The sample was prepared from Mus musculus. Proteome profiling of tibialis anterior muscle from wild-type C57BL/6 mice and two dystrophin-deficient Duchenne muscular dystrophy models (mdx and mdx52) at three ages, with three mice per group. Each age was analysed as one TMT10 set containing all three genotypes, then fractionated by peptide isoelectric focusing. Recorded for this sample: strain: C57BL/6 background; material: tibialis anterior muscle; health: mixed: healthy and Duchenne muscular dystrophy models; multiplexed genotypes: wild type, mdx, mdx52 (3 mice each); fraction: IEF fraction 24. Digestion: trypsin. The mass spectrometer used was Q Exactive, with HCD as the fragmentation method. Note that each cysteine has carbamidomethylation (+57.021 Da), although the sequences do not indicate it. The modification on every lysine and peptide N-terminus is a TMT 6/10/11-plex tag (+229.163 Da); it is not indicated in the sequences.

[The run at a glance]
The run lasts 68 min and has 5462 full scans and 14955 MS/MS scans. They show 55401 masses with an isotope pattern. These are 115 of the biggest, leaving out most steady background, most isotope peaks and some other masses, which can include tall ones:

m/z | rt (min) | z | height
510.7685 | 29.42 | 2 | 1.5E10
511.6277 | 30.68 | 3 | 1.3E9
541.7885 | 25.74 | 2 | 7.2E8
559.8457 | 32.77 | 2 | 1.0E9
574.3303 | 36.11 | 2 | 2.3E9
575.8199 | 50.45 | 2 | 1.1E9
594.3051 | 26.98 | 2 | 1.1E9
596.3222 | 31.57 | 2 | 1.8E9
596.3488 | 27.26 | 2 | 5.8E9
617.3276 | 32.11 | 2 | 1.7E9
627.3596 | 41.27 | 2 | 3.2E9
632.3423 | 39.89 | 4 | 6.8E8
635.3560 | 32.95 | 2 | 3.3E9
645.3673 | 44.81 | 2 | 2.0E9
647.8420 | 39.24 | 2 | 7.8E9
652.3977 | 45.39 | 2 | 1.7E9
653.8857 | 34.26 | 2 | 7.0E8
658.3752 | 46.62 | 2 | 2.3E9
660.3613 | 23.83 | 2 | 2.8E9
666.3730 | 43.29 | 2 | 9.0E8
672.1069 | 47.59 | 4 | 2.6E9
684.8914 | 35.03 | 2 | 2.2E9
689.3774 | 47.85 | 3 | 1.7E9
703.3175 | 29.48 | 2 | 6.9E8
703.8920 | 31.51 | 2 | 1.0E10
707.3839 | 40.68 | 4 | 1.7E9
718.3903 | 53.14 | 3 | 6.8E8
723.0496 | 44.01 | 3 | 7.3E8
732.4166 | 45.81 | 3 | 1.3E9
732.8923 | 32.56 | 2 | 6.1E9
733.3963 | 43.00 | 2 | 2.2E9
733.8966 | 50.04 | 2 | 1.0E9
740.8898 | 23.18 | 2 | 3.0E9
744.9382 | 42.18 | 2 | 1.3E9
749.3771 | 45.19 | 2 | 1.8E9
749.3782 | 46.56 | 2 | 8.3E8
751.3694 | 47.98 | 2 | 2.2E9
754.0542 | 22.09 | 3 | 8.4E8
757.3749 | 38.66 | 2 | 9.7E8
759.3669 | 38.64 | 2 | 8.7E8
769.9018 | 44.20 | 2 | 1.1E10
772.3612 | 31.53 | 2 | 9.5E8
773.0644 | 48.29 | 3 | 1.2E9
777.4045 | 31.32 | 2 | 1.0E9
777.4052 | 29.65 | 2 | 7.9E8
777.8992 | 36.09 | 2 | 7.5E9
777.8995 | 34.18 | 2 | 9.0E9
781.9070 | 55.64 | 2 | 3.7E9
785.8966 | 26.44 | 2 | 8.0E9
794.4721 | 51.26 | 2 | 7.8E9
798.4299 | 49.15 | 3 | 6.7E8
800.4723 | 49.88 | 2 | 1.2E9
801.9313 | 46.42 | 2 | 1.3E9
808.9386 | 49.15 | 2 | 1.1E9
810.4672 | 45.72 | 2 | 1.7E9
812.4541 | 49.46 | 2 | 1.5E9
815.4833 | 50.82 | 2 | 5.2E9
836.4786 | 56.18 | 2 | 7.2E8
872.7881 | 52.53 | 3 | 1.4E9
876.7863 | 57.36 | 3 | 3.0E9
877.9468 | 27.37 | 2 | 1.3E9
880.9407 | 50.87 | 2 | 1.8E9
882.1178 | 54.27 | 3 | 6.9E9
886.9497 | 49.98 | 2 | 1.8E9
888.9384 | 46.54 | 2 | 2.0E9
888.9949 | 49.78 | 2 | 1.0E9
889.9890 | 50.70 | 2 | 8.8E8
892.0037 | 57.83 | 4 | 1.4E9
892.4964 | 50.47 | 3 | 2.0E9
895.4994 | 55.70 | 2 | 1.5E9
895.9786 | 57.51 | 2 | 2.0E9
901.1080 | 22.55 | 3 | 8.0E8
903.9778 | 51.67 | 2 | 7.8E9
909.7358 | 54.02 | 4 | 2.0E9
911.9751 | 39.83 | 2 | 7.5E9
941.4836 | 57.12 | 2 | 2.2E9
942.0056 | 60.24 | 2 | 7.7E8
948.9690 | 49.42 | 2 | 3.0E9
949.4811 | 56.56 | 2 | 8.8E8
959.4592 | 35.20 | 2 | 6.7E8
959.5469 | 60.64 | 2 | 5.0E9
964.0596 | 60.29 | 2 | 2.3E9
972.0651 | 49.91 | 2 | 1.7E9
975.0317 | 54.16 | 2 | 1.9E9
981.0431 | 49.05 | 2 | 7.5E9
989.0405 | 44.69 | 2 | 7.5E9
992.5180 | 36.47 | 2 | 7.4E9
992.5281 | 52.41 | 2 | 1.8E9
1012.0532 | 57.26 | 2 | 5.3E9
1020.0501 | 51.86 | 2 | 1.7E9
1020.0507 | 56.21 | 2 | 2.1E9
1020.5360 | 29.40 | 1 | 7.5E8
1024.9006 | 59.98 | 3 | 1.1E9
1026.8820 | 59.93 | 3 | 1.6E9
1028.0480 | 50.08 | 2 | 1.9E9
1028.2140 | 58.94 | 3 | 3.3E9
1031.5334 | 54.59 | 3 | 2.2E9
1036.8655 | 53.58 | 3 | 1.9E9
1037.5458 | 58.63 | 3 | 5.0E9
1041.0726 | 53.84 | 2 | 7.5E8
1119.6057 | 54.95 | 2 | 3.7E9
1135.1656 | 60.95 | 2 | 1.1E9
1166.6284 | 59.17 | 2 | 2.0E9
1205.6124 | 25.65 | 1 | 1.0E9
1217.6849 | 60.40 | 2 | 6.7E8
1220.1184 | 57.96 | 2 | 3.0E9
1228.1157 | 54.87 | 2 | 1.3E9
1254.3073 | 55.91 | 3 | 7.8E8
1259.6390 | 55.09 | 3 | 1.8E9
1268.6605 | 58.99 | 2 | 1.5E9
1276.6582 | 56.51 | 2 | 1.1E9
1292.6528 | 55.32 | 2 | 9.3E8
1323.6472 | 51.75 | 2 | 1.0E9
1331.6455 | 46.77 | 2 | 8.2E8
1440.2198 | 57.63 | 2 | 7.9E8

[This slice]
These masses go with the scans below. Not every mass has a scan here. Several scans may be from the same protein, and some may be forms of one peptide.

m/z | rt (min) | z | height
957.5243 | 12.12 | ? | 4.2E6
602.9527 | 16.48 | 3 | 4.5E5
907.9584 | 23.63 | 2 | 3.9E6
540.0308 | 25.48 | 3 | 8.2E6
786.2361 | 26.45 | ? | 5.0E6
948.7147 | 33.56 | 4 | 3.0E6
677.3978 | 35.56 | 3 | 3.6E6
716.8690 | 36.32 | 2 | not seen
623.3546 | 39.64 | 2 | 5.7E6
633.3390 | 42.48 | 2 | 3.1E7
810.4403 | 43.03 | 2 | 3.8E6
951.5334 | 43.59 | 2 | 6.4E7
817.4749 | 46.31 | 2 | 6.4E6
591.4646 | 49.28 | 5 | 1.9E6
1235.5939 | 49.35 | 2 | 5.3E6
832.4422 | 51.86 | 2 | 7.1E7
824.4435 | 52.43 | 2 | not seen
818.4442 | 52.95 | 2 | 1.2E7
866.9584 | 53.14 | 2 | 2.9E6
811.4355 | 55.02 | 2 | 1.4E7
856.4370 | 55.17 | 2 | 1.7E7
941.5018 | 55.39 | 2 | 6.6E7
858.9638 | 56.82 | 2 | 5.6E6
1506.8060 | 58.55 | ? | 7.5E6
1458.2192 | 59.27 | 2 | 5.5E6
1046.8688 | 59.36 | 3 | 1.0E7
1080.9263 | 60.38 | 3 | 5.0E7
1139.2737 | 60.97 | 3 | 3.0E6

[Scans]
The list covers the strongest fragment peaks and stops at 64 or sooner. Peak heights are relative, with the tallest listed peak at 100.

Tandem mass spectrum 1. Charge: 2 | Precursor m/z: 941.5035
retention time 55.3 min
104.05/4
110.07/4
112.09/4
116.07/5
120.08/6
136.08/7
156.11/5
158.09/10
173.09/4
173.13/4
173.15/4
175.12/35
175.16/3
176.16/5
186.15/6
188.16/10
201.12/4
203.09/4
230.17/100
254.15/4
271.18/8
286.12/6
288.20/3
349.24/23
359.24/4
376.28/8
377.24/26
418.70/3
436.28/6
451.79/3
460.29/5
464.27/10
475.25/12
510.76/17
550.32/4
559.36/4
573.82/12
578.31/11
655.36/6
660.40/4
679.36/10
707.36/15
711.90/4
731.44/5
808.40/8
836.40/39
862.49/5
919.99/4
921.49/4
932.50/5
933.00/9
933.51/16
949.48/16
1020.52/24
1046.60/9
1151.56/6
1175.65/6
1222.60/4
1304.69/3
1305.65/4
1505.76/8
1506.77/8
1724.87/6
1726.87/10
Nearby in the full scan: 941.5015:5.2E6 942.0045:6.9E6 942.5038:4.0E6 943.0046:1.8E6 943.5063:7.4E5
Fragment assignments: 175.12: y1+; 288.20: y2+; 359.24: y3+; 460.29: y4+; 559.36: y5+; 660.40: y6+; 731.44: y7+; 862.49: y8+; 933.51: y9+; 1046.60: y10+; 1175.65: y11+; 1304.69: y12+; 1505.76: y14+; 377.24: b1+; 464.27: b2+; 578.31: b3+; 707.36: b4+; 836.40: b5+; 949.48: b6+; 1020.52: b7+; 1151.56: b8+; 1222.60: b9+; 158.09: y1-NH3+; 271.18: y2-NH3+; 349.24: a1+; 436.28: a2+; 550.32: a3+; 679.36: a4+; 808.40: a5+; 921.49: a6+; 932.50: precursor-H2O++; 933.00: precursor-NH3++; 173.09: internal AT; 173.13: internal TV-CO; 201.12: internal TV; 203.09: internal AM; 104.05: M immonium; 112.09: R-NH3 immonium; 120.08: F immonium; 230.17: cleaved tag; 1506.77: y14+ M+1
Putative peptide: FSNEEIAMATVTALR
P(correct): 99%

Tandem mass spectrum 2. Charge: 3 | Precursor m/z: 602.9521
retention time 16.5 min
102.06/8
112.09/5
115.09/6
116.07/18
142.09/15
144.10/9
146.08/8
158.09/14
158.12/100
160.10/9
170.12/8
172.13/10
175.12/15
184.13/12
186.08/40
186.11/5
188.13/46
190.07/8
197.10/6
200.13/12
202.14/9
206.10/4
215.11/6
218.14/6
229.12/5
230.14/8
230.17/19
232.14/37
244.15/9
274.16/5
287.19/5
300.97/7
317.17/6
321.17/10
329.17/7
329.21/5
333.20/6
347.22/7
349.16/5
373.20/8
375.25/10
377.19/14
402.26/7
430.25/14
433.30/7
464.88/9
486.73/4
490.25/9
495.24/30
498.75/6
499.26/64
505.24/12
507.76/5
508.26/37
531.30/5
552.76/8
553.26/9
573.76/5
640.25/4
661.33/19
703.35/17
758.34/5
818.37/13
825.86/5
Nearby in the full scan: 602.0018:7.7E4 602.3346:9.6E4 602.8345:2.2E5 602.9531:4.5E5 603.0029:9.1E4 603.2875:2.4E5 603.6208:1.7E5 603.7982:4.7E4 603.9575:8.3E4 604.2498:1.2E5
Fragment assignments: 175.12: y1+; 232.14: y2+; 505.24: y5+; 661.33: y7+; 495.24: y10++; 552.76: y11++; 287.19: b1+; 430.25: b2+; 531.30: b3+; 703.35: b5+; 818.37: b6+; 573.76: b9++; 158.09: y1-NH3+; 215.11: y2-NH3+; 758.34: y8-H2O+; 402.26: a2+; 102.06: E immonium; 112.09: R-NH3 immonium; 230.17: cleaved tag; 553.26: y11++ M+1
Putative peptide: GE[+14.0157]TGDDGRDGVGSEGR
P(correct): 90%

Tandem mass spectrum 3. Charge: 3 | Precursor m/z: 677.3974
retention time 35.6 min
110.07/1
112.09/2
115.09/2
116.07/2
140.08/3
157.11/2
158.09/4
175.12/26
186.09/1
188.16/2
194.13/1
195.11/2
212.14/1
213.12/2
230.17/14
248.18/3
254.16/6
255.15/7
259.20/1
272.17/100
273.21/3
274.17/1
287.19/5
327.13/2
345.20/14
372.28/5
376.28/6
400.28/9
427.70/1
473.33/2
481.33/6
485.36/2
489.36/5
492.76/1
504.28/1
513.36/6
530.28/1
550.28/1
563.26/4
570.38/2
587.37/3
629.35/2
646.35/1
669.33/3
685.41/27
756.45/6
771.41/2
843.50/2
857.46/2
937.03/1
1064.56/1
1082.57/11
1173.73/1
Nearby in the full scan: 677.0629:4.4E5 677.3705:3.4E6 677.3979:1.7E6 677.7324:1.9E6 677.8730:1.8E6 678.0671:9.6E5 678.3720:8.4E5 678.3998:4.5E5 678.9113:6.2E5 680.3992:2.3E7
Fragment assignments: 376.28: y1+; 489.36: y2+; 481.33: y4++; 1173.73: y6+; 587.37: y6++; 843.50: y11++; 345.20: b1+; 530.28: b3+; 629.35: b4+; 857.46: b6+; 771.41: b10++; 230.17: cleaved tag
Putative peptide: N[+0.9840]GQVVEPDKDLK
P(correct): 90%

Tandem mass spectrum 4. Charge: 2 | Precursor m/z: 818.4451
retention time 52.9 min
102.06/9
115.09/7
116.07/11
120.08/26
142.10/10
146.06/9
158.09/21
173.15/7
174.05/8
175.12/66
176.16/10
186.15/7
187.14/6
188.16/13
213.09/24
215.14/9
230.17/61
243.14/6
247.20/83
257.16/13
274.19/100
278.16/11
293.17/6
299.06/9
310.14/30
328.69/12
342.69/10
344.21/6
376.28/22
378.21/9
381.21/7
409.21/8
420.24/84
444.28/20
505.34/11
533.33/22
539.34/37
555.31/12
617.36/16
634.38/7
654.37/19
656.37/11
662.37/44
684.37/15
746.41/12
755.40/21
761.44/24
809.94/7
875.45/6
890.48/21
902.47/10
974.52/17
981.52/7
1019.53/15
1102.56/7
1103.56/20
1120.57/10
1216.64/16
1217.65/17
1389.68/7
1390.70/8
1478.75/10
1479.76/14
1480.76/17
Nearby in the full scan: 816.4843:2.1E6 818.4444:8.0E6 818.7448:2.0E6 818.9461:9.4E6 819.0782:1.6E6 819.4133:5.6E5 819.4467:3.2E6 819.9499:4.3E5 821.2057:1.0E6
Fragment assignments: 175.12: y1+; 274.19: y2+; 617.36: y5+; 746.41: y6+; 875.45: y7+; 974.52: y8+; 1103.56: y9+; 1216.64: y10+; 420.24: b1+; 533.33: b2+; 662.37: b3+; 761.44: b4+; 890.48: b5+; 1019.53: b6+; 1120.57: b7+; 158.09: y1-NH3+; 257.16: y2-NH3+; 1102.56: b7-H2O+; 505.34: a2+; 634.38: a3+; 809.94: precursor-NH3++; 187.14: internal TI-CO; 215.14: internal TI; 243.14: internal LE; 102.06: E immonium; 230.17: cleaved tag; 1217.65: y10+ M+1
Putative peptide: W[+3.9949]LEVEETIEVR
P(correct): 90%

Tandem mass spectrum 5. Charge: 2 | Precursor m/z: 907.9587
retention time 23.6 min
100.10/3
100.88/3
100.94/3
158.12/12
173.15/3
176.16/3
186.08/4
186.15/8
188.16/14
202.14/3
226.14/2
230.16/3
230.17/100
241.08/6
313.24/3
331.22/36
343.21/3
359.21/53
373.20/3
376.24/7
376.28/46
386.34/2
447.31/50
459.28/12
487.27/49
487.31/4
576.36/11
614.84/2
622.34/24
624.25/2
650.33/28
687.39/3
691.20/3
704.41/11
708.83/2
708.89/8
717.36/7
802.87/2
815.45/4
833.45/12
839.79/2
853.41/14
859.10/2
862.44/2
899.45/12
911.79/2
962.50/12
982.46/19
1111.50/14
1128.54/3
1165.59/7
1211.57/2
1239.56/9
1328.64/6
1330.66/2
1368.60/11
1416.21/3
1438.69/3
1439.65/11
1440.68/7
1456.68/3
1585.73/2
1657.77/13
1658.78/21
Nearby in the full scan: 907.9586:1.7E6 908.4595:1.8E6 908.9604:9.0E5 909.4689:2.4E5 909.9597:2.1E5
Fragment assignments: nothing assigned
Putative peptide: no confident match

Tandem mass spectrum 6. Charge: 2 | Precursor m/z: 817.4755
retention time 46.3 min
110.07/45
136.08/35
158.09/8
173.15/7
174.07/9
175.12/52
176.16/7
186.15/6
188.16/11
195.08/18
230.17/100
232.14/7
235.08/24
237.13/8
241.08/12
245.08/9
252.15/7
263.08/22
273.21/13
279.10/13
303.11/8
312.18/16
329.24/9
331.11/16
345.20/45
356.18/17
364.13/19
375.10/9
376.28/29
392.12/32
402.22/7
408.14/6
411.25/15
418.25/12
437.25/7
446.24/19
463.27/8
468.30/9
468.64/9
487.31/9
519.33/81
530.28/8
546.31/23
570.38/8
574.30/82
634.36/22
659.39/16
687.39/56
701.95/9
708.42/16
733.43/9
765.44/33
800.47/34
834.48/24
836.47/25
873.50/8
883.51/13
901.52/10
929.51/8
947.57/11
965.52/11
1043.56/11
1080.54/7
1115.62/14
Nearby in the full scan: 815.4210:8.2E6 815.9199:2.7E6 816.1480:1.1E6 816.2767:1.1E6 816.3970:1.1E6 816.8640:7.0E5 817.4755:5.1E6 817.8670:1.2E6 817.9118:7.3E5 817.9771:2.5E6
Fragment assignments: 376.28: y1+; 519.33: y2+; 634.36: y3+; 733.43: y4+; 834.48: y5+; 345.20: b1+; 446.24: b2+; 574.30: b3+; 687.39: b4+; 800.47: b5+; 901.52: b6+; 1115.62: b8+; 883.51: b6-H2O+; 418.25: a2+; 546.31: a3+; 659.39: a4+; 230.17: cleaved tag
Putative peptide: DTQLITVDE[+14.0157]K
P(correct): 90%

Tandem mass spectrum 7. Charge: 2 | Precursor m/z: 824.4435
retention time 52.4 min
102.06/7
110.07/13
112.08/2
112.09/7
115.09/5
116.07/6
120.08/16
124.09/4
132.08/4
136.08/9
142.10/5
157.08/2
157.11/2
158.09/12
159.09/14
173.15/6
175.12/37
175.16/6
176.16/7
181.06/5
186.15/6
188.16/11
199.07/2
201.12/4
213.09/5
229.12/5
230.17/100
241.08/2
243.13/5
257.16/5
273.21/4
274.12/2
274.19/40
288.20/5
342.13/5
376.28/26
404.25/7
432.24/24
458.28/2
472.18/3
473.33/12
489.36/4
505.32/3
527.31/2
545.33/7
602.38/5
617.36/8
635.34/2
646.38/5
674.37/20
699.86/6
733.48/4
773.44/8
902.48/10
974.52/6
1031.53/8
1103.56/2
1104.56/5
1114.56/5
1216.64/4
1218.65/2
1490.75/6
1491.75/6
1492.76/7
Compared with scan 4, this peptide measures about 12.00 Da heavier. Shared peaks include scan 4's y1+, y2+, y5+, y8+, y9+ and y10+. Shifted by that mass: that scan's b1+ to 432.24, b2+ to 545.33, b3+ to 674.37, b4+ to 773.44, b5+ to 902.48.
Fragment assignments: 175.12: y1+; 274.19: y2+; 617.36: y5+; 974.52: y8+; 1103.56: y9+; 1216.64: y10+; 432.24: b1+; 545.33: b2+; 674.37: b3+; 773.44: b4+; 902.48: b5+; 1031.53: b6+; 157.11: y1-H2O+; 158.09: y1-NH3+; 257.16: y2-NH3+; 527.31: b2-H2O+; 1114.56: b7-H2O+; 404.25: a1+; 646.38: a3+; 102.06: E immonium; 112.09: R-NH3 immonium; 159.09: W immonium; 230.17: cleaved tag
Putative peptide: W[+15.9949]LEVEETIEVR
P(correct): 90%

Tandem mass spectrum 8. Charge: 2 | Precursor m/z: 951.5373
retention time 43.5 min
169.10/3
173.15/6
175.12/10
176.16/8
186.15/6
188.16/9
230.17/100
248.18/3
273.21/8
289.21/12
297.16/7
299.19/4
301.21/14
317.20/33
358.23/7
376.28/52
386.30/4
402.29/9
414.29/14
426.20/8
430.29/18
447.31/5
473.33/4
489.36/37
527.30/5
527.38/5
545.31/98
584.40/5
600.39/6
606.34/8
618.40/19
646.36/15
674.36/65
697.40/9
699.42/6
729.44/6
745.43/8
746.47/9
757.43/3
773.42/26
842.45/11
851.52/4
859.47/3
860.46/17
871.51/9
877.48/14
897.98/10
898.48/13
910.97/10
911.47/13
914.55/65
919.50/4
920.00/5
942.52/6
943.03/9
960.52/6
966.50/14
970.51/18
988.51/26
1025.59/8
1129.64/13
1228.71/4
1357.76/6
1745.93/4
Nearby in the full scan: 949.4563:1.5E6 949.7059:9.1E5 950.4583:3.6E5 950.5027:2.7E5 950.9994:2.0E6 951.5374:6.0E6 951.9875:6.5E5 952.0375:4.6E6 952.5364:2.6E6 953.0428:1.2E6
Fragment assignments: 376.28: y1+; 489.36: y2+; 618.40: y3+; 746.47: y4+; 914.55: y6+; 1129.64: y8+; 1228.71: y9+; 1357.76: y10+; 317.20: b1+; 430.29: b2+; 545.31: b3+; 674.36: b4+; 773.42: b5+; 860.46: b6+; 988.51: b7+; 600.39: y3-H2O+; 729.44: y4-NH3+; 1025.59: y7-NH3+; 606.34: y9-NH3++; 527.30: b3-H2O+; 842.45: b6-H2O+; 970.51: b7-H2O+; 289.21: a1+; 402.29: a2+; 646.36: a4+; 745.43: a5+; 960.52: a7+; 942.52: precursor-H2O++; 943.03: precursor-NH3++; 169.10: internal PA; 297.16: internal QPA; 426.20: internal PAQE; 230.17: cleaved tag
Putative peptide: SLDEVSQPAQELK
P(correct): 99%

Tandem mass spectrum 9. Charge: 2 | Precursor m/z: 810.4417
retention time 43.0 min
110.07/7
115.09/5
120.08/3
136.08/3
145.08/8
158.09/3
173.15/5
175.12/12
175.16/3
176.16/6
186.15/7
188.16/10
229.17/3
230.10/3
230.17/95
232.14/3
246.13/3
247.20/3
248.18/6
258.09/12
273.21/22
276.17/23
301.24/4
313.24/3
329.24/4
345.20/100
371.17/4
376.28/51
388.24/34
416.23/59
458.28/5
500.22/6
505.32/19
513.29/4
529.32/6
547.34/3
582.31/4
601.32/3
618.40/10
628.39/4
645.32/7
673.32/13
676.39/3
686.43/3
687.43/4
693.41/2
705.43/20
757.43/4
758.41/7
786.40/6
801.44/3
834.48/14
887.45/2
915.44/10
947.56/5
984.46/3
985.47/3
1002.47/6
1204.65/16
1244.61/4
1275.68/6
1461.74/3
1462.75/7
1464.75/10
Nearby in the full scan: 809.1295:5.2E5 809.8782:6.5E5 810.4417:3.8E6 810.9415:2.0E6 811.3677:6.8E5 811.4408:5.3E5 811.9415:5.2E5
Fragment assignments: 376.28: y1+; 505.32: y2+; 618.40: y3+; 705.43: y4+; 834.48: y5+; 947.56: y6+; 1204.65: y8+; 1275.68: y9+; 345.20: b1+; 416.23: b2+; 513.29: b3+; 673.32: b4+; 786.40: b5+; 915.44: b6+; 1002.47: b7+; 1244.61: b9+; 687.43: y4-H2O+; 984.46: b7-H2O+; 388.24: a2+; 645.32: a4+; 758.41: a5+; 887.45: a6+; 801.44: precursor-H2O++; 230.10: internal PC-CO; 258.09: internal PC; 371.17: internal PCI; 500.22: internal PCIE; 230.17: cleaved tag; 985.47: b7-H2O+ M+1
Putative peptide: DAPCIESLEK
P(correct): 99%

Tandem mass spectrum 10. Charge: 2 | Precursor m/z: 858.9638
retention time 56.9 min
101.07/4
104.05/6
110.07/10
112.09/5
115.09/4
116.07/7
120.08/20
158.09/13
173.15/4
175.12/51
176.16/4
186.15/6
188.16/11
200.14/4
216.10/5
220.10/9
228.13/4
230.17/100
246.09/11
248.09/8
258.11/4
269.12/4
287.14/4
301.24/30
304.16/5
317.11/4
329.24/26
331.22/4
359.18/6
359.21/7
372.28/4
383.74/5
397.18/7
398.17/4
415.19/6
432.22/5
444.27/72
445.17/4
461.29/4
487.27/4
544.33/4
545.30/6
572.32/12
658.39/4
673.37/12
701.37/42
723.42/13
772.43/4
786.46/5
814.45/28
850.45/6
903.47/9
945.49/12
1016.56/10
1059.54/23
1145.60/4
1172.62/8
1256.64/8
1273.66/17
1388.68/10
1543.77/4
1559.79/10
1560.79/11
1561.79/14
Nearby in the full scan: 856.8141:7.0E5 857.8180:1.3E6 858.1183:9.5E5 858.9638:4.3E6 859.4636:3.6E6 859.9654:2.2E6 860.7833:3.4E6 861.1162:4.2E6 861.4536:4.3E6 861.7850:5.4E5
Fragment assignments: 175.12: y1+; 304.16: y2+; 432.22: y3+; 545.30: y4+; 658.39: y5+; 772.43: y6+; 903.47: y7+; 1016.56: y8+; 1145.60: y9+; 1273.66: y10+; 1388.68: y11+; 329.24: b1+; 444.27: b2+; 572.32: b3+; 701.37: b4+; 814.45: b5+; 945.49: b6+; 1059.54: b7+; 1172.62: b8+; 158.09: y1-NH3+; 287.14: y2-NH3+; 415.19: y3-NH3+; 1256.64: y10-NH3+; 301.24: a1+; 544.33: a3+; 673.37: a4+; 786.46: a5+; 850.45: precursor-NH3++; 200.14: internal NI-CO; 228.13: internal NI; 246.09: internal MN; 258.11: internal QE; 359.18: internal IMN; 101.07: Q immonium; 104.05: M immonium; 112.09: R-NH3 immonium; 230.17: cleaved tag
Putative peptide: VDQEIMNIIQER
P(correct): 99%

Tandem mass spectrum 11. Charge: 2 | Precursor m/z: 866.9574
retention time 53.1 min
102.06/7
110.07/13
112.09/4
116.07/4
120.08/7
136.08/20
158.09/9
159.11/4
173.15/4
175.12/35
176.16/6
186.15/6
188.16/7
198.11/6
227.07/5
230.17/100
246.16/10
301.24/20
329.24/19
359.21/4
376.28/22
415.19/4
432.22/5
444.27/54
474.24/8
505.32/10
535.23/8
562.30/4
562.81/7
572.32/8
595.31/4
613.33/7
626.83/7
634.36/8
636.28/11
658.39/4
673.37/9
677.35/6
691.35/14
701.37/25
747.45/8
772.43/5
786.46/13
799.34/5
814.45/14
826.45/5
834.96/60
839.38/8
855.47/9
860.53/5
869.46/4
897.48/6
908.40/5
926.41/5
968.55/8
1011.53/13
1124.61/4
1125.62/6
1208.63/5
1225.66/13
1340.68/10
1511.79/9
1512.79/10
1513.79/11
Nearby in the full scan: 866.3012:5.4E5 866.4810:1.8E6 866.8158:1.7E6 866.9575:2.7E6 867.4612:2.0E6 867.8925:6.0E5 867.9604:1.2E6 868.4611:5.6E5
Against scan 10, this peptide measures about 15.99 Da heavier. The peaks in common include scan 10's b2+, b3+, b4+, b5+, y1+, y3+, y5+ and y6+.
Fragment assignments: 175.12: y1+; 432.22: y3+; 658.39: y5+; 772.43: y6+; 329.24: b1+; 444.27: b2+; 572.32: b3+; 701.37: b4+; 814.45: b5+; 158.09: y1-NH3+; 415.19: y3-NH3+; 855.47: y7-CH4SO+; 968.55: y8-CH4SO+; 1225.66: y10-CH4SO+; 1340.68: y11-CH4SO+; 897.48: b6-CH4SO+; 1011.53: b7-CH4SO+; 1124.61: b8-CH4SO+; 301.24: a1+; 673.37: a4+; 786.46: a5+; 834.96: precursor-CH4SO++; 102.06: E immonium; 112.09: R-NH3 immonium; 230.17: cleaved tag; 1125.62: b8-CH4SO+ M+1
Putative peptide: VDQEIM[+15.9949]NIIQER
P(correct): 99%

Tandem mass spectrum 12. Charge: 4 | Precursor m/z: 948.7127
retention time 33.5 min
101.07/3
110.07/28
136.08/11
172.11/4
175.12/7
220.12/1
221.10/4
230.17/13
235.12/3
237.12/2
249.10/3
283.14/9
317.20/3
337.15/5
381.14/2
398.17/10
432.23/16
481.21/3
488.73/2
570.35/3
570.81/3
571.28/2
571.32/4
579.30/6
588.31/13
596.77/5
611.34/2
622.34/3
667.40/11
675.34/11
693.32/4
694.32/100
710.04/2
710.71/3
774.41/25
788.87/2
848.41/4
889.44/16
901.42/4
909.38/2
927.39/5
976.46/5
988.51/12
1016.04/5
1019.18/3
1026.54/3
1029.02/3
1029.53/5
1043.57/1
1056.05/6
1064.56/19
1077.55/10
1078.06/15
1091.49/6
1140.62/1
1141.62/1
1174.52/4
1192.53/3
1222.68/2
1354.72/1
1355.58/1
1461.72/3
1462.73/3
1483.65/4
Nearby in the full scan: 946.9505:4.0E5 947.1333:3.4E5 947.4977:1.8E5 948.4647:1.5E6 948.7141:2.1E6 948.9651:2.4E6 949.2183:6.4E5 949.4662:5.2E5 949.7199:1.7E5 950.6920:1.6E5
Fragment assignments: 175.12: y1+; 588.31: y5+; 675.34: y6+; 774.41: y7+; 889.44: y8+; 988.51: y9+; 317.20: b1+; 432.23: b2+; 579.30: b3+; 694.32: b4+; 848.41: b6+; 976.46: b7+; 1091.49: b8+; 1192.53: b9+; 1483.65: b11+; 237.12: y4-H2O++; 571.28: y5-NH3+; 1029.02: y17-H2O++; 1029.53: y17-NH3++; 1078.06: y18-NH3++; 1174.52: b9-H2O+; 235.12: internal HP; 283.14: internal PGQ; 398.17: internal DPGQ; 570.35: internal PKD; 667.40: internal PPKD; 101.07: Q immonium; 110.07: H immonium; 136.08: Y immonium; 230.17: cleaved tag
Putative peptide: SDFDPGQDTYQHPPKDSSGQ[+0.9840]R[+0.9840]VDVSPTSQR
P(correct): 50%
Close rivals: SDFDPGQDTYQHPPKDSSGQ[+0.9840]RVDVSPTSQR selected as M+1 - 35%; SDFDPGQDTYQ[+0.9840]HPPKDSSGQR[+0.9840]VDVSPTSQR - 5%

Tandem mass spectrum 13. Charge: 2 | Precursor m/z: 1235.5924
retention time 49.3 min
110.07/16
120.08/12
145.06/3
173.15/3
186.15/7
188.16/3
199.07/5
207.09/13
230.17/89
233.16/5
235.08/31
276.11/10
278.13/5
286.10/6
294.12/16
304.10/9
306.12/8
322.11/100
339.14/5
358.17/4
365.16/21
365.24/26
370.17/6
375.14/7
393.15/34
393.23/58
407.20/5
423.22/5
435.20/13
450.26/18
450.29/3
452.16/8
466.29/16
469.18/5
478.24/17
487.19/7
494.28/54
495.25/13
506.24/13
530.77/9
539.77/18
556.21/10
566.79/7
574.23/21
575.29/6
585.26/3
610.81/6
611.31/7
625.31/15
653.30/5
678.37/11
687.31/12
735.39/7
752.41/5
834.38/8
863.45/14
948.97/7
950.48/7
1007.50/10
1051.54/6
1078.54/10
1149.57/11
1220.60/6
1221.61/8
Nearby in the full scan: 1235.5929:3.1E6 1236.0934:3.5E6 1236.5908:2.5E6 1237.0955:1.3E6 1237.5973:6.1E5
Fragment assignments: 487.19: y4+; 574.23: y5+; 687.31: y6+; 834.38: y7+; 393.23: b1+; 494.28: b2+; 678.37: b4+; 735.39: b5+; 863.45: b6+; 950.48: b7+; 1007.50: b8+; 1078.54: b9+; 1149.57: b10+; 1220.60: b11+; 469.18: y4-H2O+; 556.21: y5-H2O+; 365.24: a1+; 466.29: a2+; 304.10: internal SN[-17.0265]H-H2O; 306.12: internal N[-17.0265]HA; 322.11: internal SN[-17.0265]H; 370.17: internal PSGQ; 393.15: internal SN[-17.0265]HA; 435.20: internal ISN[-17.0265]H; 110.07: H immonium; 120.08: F immonium; 230.17: cleaved tag; 1221.61: b11+ M+1
Putative peptide: YTPSGQSGAAASESLFISN[-17.0265]HAY
P(correct): 65%

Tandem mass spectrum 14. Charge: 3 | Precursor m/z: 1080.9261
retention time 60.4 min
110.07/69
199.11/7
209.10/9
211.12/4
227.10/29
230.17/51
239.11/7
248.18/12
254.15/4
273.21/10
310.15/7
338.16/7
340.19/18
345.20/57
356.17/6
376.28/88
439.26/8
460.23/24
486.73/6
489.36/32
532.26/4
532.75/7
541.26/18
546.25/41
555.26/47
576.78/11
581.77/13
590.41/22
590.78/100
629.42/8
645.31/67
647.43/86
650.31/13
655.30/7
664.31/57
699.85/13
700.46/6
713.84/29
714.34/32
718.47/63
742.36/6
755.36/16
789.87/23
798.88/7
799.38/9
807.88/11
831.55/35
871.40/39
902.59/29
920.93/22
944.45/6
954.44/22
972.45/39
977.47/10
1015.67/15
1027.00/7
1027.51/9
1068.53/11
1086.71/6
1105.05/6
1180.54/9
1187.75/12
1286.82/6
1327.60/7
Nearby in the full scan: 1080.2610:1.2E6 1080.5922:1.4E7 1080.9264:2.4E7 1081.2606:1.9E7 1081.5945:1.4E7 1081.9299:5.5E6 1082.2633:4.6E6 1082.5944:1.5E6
Fragment assignments: 376.28: y1+; 489.36: y2+; 590.41: y3+; 647.43: y4+; 718.47: y5+; 831.55: y6+; 902.59: y7+; 1015.67: y8+; 1086.71: y9+; 1187.75: y10+; 1286.82: y11+; 700.46: y12++; 345.20: b1+; 460.23: b2+; 645.31: b4+; 742.36: b5+; 871.40: b6+; 972.45: b7+; 555.26: b8++; 1180.54: b9+; 590.78: b9++; 1327.60: b10+; 664.31: b10++; 713.84: b11++; 807.88: b13++; 920.93: b15++; 977.47: b16++; 1027.00: b17++; 629.42: y4-H2O+; 954.44: b7-H2O+; 546.25: b8-H2O++; 581.77: b9-H2O++; 655.30: b10-H2O++; 755.36: b12-H2O++; 798.88: b13-H2O++; 1068.53: b18-H2O++; 944.45: a7+; 199.11: internal PE-CO; 209.10: internal HA; 211.12: internal TH-CO; 227.10: internal PE; 239.11: internal TH; 310.15: internal THA; 340.19: internal PEI; 356.17: internal HAF; 439.26: internal PEIV; 110.07: H immonium; 230.17: cleaved tag; 714.34: b11++ M+1; 799.38: b13-H2O++ M+1; 1027.51: b17++ M+1
Putative peptide: N[+0.9840]DANPETHAFVTSPEIVTALAIAGTLK selected as M+1
P(correct): 90%

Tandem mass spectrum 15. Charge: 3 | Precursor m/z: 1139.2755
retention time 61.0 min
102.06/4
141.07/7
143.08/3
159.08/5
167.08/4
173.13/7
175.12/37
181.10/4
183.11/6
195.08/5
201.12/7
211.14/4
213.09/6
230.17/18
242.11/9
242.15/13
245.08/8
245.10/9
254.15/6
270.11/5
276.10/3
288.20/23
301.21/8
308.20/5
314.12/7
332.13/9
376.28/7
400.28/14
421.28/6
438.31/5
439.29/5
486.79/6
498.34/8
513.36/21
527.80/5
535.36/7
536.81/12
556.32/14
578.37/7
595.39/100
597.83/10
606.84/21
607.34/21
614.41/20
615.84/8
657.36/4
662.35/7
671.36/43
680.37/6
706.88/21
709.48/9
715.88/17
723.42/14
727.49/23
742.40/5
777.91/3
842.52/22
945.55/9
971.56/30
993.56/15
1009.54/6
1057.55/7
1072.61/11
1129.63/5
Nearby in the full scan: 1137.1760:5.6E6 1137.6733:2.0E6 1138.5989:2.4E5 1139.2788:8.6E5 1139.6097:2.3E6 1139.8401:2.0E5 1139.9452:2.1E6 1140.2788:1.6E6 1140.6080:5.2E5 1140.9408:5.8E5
Fragment assignments: 175.12: y1+; 288.20: y2+; 498.34: y4+; 595.39: y5+; 1057.55: y9+; 301.21: b1+; 400.28: b2+; 513.36: b3+; 614.41: b4+; 727.49: b5+; 842.52: b6+; 971.56: b7+; 1072.61: b8+; 1129.63: b9+; 578.37: y5-NH3+; 993.56: y9-CH4SO+; 709.48: b5-H2O+; 141.07: internal TG-H2O; 143.08: internal AA; 159.08: internal TG; 173.13: internal VT-CO; 183.11: internal VT-H2O; 201.12: internal VT; 211.14: internal PI; 242.15: internal LQ; 245.08: internal DE; 245.10: internal PM[+15.9949]; 276.10: internal QM[+15.9949]; 308.20: internal PPI; 314.12: internal PM[+15.9949]S-H2O; 332.13: internal PM[+15.9949]S; 421.28: internal PPIL; 102.06: E immonium; 230.17: cleaved tag
Putative peptide: AVLTIDETGTEAAAVTVLQM[+15.9949]VPM[+15.9949]SMPPILR
P(correct): 55%
Close rivals: AVLTIDETGTEAAAVTVLQM[+15.9949]VPMSM[+15.9949]PPILR - 30%
The peaks do not settle the modification site.

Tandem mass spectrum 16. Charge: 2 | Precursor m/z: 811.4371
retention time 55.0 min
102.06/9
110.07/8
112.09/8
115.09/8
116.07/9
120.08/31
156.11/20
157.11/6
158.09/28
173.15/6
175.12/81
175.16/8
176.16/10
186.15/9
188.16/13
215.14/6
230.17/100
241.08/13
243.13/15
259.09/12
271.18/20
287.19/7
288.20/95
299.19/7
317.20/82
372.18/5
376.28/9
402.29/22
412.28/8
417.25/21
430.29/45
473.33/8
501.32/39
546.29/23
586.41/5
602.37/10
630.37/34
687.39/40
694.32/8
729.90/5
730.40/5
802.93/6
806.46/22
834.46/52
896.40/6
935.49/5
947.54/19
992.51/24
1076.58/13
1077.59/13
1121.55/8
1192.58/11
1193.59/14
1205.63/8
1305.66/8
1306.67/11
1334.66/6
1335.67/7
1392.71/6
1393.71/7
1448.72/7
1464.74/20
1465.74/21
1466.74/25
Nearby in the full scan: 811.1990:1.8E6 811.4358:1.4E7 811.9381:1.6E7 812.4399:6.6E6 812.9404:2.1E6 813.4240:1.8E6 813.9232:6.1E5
Fragment assignments: 175.12: y1+; 288.20: y2+; 417.25: y3+; 546.29: y4+; 935.49: y7+; 992.51: y8+; 1121.55: y9+; 1192.58: y10+; 1305.66: y11+; 317.20: b1+; 430.29: b2+; 501.32: b3+; 630.37: b4+; 687.39: b5+; 834.46: b6+; 947.54: b7+; 1076.58: b8+; 1205.63: b9+; 1334.66: b10+; 157.11: y1-H2O+; 158.09: y1-NH3+; 271.18: y2-NH3+; 412.28: b2-H2O+; 402.29: a2+; 473.33: a3+; 602.37: a4+; 806.46: a6+; 1306.67: a10+; 215.14: internal LE-CO; 241.08: internal EE-H2O; 243.13: internal LE; 259.09: internal EE; 372.18: internal LEE; 102.06: E immonium; 112.09: R-NH3 immonium; 120.08: F immonium; 230.17: cleaved tag; 1077.59: b8+ M+1; 1193.59: y10+ M+1; 1335.67: b10+ M+1
Putative peptide: SLAEGFLEEELR
P(correct): 99%

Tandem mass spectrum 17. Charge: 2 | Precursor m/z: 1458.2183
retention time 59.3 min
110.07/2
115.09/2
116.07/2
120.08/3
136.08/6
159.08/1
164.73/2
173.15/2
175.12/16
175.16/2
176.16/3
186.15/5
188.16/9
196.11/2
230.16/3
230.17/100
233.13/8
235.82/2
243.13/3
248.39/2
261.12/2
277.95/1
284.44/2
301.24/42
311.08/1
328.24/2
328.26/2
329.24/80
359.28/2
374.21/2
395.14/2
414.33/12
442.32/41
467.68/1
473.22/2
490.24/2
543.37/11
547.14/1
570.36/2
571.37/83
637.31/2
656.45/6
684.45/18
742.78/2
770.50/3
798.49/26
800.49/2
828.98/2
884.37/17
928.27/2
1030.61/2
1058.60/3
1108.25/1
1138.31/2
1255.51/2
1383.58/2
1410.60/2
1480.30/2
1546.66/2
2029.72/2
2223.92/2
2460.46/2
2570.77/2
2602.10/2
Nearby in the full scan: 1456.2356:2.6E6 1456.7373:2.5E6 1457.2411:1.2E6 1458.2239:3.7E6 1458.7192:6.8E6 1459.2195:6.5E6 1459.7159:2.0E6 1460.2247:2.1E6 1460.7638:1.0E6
Fragment assignments: 175.12: y1+; 490.24: y3+; 637.31: y4+; 884.37: y6+; 1255.51: y11+; 329.24: b1+; 442.32: b2+; 571.37: b3+; 684.45: b4+; 798.49: b5+; 1058.60: b7+; 473.22: y3-NH3+; 301.24: a1+; 414.33: a2+; 543.37: a3+; 656.45: a4+; 770.50: a5+; 1030.61: a7+; 159.08: internal GT; 233.13: internal PY-CO; 243.13: internal IE; 261.12: internal PY; 374.21: internal PYL; 395.14: internal CSF; 120.08: F immonium; 136.08: Y immonium; 230.17: cleaved tag
Putative peptide: VIEINPYLLGTM[+15.9949]AGGAADCSFWER
P(correct): 90%

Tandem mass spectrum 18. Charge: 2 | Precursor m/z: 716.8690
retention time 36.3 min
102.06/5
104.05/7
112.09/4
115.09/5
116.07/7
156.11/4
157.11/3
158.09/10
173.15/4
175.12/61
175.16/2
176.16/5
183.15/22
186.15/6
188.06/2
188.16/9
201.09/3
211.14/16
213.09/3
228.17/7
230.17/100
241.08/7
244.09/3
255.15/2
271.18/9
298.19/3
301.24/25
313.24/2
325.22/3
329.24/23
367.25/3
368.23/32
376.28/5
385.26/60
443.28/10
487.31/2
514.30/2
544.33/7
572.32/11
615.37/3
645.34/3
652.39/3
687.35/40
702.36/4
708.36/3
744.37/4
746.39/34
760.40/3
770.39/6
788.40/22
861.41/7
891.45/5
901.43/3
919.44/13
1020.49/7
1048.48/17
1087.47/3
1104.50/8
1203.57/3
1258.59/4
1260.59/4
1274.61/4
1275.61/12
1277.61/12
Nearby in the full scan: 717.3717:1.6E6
Fragment assignments: 175.12: y1+; 385.26: y3+; 514.30: y4+; 645.34: y5+; 746.39: y6+; 861.41: y7+; 1104.50: y9+; 329.24: b1+; 443.28: b2+; 572.32: b3+; 687.35: b4+; 788.40: b5+; 919.44: b6+; 1048.48: b7+; 157.11: y1-H2O+; 158.09: y1-NH3+; 271.18: y2-NH3+; 367.25: y3-H2O+; 368.23: y3-NH3+; 1087.47: y9-NH3+; 770.39: b5-H2O+; 901.43: b6-H2O+; 301.24: a1+; 544.33: a3+; 760.40: a5+; 891.45: a6+; 1020.49: a7+; 708.36: precursor-NH3++; 183.15: internal PL-CO; 211.14: internal PL; 244.09: internal NE; 102.06: E immonium; 104.05: M immonium; 112.09: R-NH3 immonium; 230.17: cleaved tag
Putative peptide: VNEDTMEPLR
P(correct): 99%

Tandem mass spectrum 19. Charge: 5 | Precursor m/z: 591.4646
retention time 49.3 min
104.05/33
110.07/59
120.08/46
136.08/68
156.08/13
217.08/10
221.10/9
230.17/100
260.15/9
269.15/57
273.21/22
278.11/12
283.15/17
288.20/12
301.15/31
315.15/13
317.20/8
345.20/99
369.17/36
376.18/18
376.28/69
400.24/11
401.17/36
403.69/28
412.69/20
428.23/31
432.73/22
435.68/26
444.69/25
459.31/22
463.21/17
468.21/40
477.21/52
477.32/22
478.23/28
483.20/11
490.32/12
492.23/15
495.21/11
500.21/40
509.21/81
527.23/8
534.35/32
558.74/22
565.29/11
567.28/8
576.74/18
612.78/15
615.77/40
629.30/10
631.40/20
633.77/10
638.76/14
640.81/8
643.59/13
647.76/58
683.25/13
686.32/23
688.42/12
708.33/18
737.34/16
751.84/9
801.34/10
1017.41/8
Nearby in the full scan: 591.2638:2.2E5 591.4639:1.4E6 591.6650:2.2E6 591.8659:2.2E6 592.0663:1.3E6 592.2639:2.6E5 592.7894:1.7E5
Fragment assignments: 376.28: y1+; 477.32: y2+; 534.35: y3+; 631.40: y4+; 688.42: y5+; 708.33: y11++; 345.20: b1+; 492.23: b2+; 629.30: b3+; 315.15: b3++; 686.32: b4+; 801.34: b5+; 401.17: b5++; 444.69: b6++; 1017.41: b7+; 509.21: b7++; 647.76: b9++; 459.31: y2-H2O+; 428.23: b2-CH4SO+; 565.29: b3-CH4SO+; 737.34: b5-CH4SO+; 435.68: b6-H2O++; 500.21: b7-H2O++; 638.76: b9-H2O++; 317.20: a1+; 217.08: internal SE; 278.11: internal YN; 104.05: M immonium; 110.07: H immonium; 120.08: F immonium; 136.08: Y immonium; 230.17: cleaved tag
Putative peptide: DM[+15.9949]HGDSEYNIMFGPDICGPGTK and a calcium ion in place of two protons (+37.947 Da), position not fixed by the fragments
P(correct): 90%

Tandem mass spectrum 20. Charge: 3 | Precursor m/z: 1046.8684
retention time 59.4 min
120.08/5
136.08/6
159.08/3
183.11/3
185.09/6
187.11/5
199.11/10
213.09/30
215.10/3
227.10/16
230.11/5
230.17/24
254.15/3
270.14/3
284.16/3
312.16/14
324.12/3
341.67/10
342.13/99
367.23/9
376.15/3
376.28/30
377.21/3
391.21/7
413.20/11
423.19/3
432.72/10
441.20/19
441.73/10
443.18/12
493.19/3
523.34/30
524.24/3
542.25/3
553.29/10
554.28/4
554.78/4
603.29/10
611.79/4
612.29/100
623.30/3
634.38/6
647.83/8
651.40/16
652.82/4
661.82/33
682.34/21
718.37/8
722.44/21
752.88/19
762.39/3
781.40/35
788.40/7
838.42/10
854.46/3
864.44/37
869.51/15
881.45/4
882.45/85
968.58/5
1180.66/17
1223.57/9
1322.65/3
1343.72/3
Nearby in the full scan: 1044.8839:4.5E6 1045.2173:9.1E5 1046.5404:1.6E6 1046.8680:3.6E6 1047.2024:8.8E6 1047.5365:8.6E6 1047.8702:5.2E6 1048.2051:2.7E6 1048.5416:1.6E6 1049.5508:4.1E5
Fragment assignments: 376.28: y1+; 523.34: y2+; 651.40: y3+; 722.44: y4+; 869.51: y5+; 968.58: y6+; 1180.66: y8+; 1343.72: y9+; 367.23: b1+; 553.29: b3+; 682.34: b4+; 341.67: b4++; 781.40: b5+; 391.21: b5++; 882.45: b6+; 441.73: b6++; 554.78: b8++; 1223.57: b9+; 612.29: b9++; 1322.65: b10+; 661.82: b10++; 718.37: b11++; 634.38: y3-NH3+; 864.44: b6-H2O+; 432.72: b6-H2O++; 603.29: b9-H2O++; 652.82: b10-H2O++; 752.88: b12-H2O++; 788.40: b13-H2O++; 854.46: a6+; 159.08: internal SA; 185.09: internal PD-CO; 187.11: internal DV-CO; 199.11: internal TP; 213.09: internal PD; 215.10: internal DV; 227.10: internal PE; 230.11: internal SAA; 312.16: internal PDV; 324.12: internal PED-H2O; 342.13: internal PED; 376.15: internal YPD; 441.20: internal PEDV; 443.18: internal TPED; 554.28: internal PEDVL; 120.08: F immonium; 136.08: Y immonium; 230.17: cleaved tag
Putative peptide: HGEEVTPEDVLSAAMYPDVFAQFK
P(correct): 99%

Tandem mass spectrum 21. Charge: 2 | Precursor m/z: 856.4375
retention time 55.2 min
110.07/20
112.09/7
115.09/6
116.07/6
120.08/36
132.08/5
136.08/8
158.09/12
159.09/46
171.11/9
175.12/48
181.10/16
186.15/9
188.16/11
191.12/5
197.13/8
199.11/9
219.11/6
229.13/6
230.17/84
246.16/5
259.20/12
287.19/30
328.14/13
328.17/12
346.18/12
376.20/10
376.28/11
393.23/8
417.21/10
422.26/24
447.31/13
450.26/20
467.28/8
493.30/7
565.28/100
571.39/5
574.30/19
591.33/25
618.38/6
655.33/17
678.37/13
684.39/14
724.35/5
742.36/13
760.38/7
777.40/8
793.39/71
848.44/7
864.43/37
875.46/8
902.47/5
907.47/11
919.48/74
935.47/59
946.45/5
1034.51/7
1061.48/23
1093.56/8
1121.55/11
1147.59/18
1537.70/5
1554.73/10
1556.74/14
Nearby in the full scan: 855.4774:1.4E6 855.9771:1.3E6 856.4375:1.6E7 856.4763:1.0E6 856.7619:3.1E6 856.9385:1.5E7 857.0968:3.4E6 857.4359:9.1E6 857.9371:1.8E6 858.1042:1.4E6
Fragment assignments: 175.12: y1+; 246.16: y2+; 591.33: y5+; 777.40: y6+; 848.44: y7+; 919.48: y8+; 1034.51: y9+; 1147.59: y10+; 574.30: y10++; 287.19: b1+; 450.26: b2+; 565.28: b3+; 678.37: b4+; 793.39: b5+; 864.43: b6+; 935.47: b7+; 1121.55: b8+; 158.09: y1-NH3+; 229.13: y2-NH3+; 376.20: y3-NH3+; 760.38: y6-NH3+; 259.20: a1+; 422.26: a2+; 907.47: a7+; 1093.56: a8+; 171.11: internal PT-CO; 181.10: internal PT-H2O; 191.12: internal FA-CO; 199.11: internal PT; 219.11: internal FA; 328.17: internal PTF-H2O; 346.18: internal PTF; 417.21: internal PTFA; 112.09: R-NH3 immonium; 120.08: F immonium; 136.08: Y immonium; 159.09: W immonium; 230.17: cleaved tag
Putative peptide: GYDLDAAWPTFAR
P(correct): 99%

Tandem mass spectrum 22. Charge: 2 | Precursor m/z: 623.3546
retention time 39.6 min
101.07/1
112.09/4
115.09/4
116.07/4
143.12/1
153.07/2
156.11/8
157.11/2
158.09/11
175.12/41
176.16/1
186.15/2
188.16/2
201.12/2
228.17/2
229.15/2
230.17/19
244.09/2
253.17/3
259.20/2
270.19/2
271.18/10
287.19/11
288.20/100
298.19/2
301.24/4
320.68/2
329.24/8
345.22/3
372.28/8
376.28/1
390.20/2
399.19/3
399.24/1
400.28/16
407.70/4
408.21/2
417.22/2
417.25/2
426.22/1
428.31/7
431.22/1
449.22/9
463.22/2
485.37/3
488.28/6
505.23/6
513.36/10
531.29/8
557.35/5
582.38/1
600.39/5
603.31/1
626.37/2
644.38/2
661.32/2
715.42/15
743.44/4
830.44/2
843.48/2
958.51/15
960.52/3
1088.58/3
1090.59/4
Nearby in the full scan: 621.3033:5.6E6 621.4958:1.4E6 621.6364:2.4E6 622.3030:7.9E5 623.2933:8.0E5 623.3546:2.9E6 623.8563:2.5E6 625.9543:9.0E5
Fragment assignments: 175.12: y1+; 288.20: y2+; 531.29: y4+; 287.19: b1+; 400.28: b2+; 513.36: b3+; 600.39: b4+; 715.42: b5+; 843.48: b6+; 958.51: b7+; 157.11: y1-H2O+; 158.09: y1-NH3+; 270.19: y2-H2O+; 271.18: y2-NH3+; 582.38: b4-H2O+; 259.20: a1+; 372.28: a2+; 485.37: a3+; 201.12: internal LS; 244.09: internal DQ; 101.07: Q immonium; 112.09: R-NH3 immonium; 230.17: cleaved tag
Putative peptide: GLLSDQDLR
P(correct): 99%

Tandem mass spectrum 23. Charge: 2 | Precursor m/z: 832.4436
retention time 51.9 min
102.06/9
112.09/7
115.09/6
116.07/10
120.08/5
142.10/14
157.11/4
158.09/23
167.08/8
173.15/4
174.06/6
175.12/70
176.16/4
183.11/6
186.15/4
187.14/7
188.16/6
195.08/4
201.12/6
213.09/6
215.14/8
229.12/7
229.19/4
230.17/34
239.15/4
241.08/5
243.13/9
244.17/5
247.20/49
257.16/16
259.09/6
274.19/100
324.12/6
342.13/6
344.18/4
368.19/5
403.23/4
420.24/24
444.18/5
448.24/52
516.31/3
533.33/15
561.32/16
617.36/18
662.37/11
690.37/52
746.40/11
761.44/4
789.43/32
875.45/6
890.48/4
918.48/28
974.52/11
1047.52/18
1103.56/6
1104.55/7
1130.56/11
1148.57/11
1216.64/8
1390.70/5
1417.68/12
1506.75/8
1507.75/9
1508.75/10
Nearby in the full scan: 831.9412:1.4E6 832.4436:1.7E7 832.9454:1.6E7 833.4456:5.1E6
Compared with scan 7, the neutral mass is about 16.00 Da heavier. Shared peaks include scan 7's y1+, y2+, y5+, y8+, y9+ and y10+. Shifted by that mass: that scan's b1+ to 448.24, b2+ to 561.32, b3+ to 690.37, b4+ to 789.43, b5+ to 918.48.
Fragment assignments: 175.12: y1+; 274.19: y2+; 403.23: y3+; 516.31: y4+; 617.36: y5+; 746.40: y6+; 875.45: y7+; 974.52: y8+; 1103.56: y9+; 1216.64: y10+; 448.24: b1+; 561.32: b2+; 690.37: b3+; 789.43: b4+; 918.48: b5+; 1047.52: b6+; 1148.57: b7+; 1390.70: b9+; 157.11: y1-H2O+; 158.09: y1-NH3+; 257.16: y2-NH3+; 1130.56: b7-H2O+; 420.24: a1+; 533.33: a2+; 662.37: a3+; 761.44: a4+; 890.48: a5+; 187.14: internal TI-CO; 201.12: internal EV-CO; 215.14: internal TI; 229.12: internal EV; 241.08: internal EE-H2O; 243.13: internal LE; 259.09: internal EE; 344.18: internal ETI; 102.06: E immonium; 112.09: R-NH3 immonium; 230.17: cleaved tag; 1104.55: y9+ M+1
Putative peptide: W[+31.9898]LEVEETIEVR
P(correct): 90%

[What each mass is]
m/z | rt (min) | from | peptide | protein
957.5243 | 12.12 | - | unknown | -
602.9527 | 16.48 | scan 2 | GE[+14.0157]TGDDGRDGVGSEGR | Col6a3
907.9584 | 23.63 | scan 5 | unknown | -
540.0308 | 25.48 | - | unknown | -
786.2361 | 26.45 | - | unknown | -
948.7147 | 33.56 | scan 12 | SDFDPGQDTYQHPPKDSSGQ[+0.9840]R[+0.9840]VDVSPTSQR (modification uncertain) | Aco2
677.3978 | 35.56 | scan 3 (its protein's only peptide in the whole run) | N[+0.9840]GQVVEPDKDLK | Zc3h7b (rests on one peptide)
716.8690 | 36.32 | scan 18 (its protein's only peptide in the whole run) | VNEDTMEPLR | Slc27a1 (rests on one peptide)
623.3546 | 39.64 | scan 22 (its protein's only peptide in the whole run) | GLLSDQDLR | Dnajc30 (rests on one peptide)
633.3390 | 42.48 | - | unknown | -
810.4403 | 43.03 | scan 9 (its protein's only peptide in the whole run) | DAPCIESLEK | Mylk4 (rests on one peptide)
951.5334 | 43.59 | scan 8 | SLDEVSQPAQELK | Col6a3
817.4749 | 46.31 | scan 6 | DTQLITVDE[+14.0157]K | Ndufs4
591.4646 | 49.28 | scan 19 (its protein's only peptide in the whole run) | DM[+15.9949]HGDSEYNIMFGPDICGPGTK, carrying a calcium ion in place of two protons (+37.947 Da) at an undetermined site | Calr (rests on one peptide)
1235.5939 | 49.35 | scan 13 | YTPSGQSGAAASESLFISN[-17.0265]HAY (uncertain) | Aldoa, if the peptide is right
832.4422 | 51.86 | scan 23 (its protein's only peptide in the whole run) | W[+31.9898]LEVEETIEVR | Obscn (rests on one peptide)
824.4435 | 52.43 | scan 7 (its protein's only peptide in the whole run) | W[+15.9949]LEVEETIEVR | Obscn (rests on one peptide)
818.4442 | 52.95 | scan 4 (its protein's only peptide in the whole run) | W[+3.9949]LEVEETIEVR | Obscn (rests on one peptide)
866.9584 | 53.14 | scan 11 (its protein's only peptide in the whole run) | VDQEIM[+15.9949]NIIQER | Ndufb10 (rests on one peptide)
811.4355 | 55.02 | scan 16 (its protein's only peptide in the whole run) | SLAEGFLEEELR | Smug1 (rests on one peptide)
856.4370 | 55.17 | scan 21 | GYDLDAAWPTFAR | Fyco1
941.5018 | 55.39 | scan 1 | FSNEEIAMATVTALR | Aldoa
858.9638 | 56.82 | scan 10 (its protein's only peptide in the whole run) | VDQEIMNIIQER | Ndufb10 (rests on one peptide)
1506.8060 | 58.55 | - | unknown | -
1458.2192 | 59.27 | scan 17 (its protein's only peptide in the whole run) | VIEINPYLLGTM[+15.9949]AGGAADCSFWER | Psmb5 (rests on one peptide)
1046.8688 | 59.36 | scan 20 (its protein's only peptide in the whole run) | HGEEVTPEDVLSAAMYPDVFAQFK | Pc (rests on one peptide)
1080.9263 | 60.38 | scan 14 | N[+0.9840]DANPETHAFVTSPEIVTALAIAGTLK selected as M+1 | Aco2
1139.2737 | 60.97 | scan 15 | AVLTIDETGTEAAAVTVLQM[+15.9949]VPM[+15.9949]SMPPILR (site uncertain) | Serpina1a

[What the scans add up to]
- Scans 2 and 8: 2 peptides of Collagen alpha-3(VI) chain (Col6a3, E9PWQ3). These scans cover residues 560-572 and 2288-2303 of its 3284 residues.
- Scans 12 and 14: 2 peptides of Aconitate hydratase, mitochondrial (Aco2, Q99KI0). These scans cover residues 480-506 and 535-564 of its 780 residues.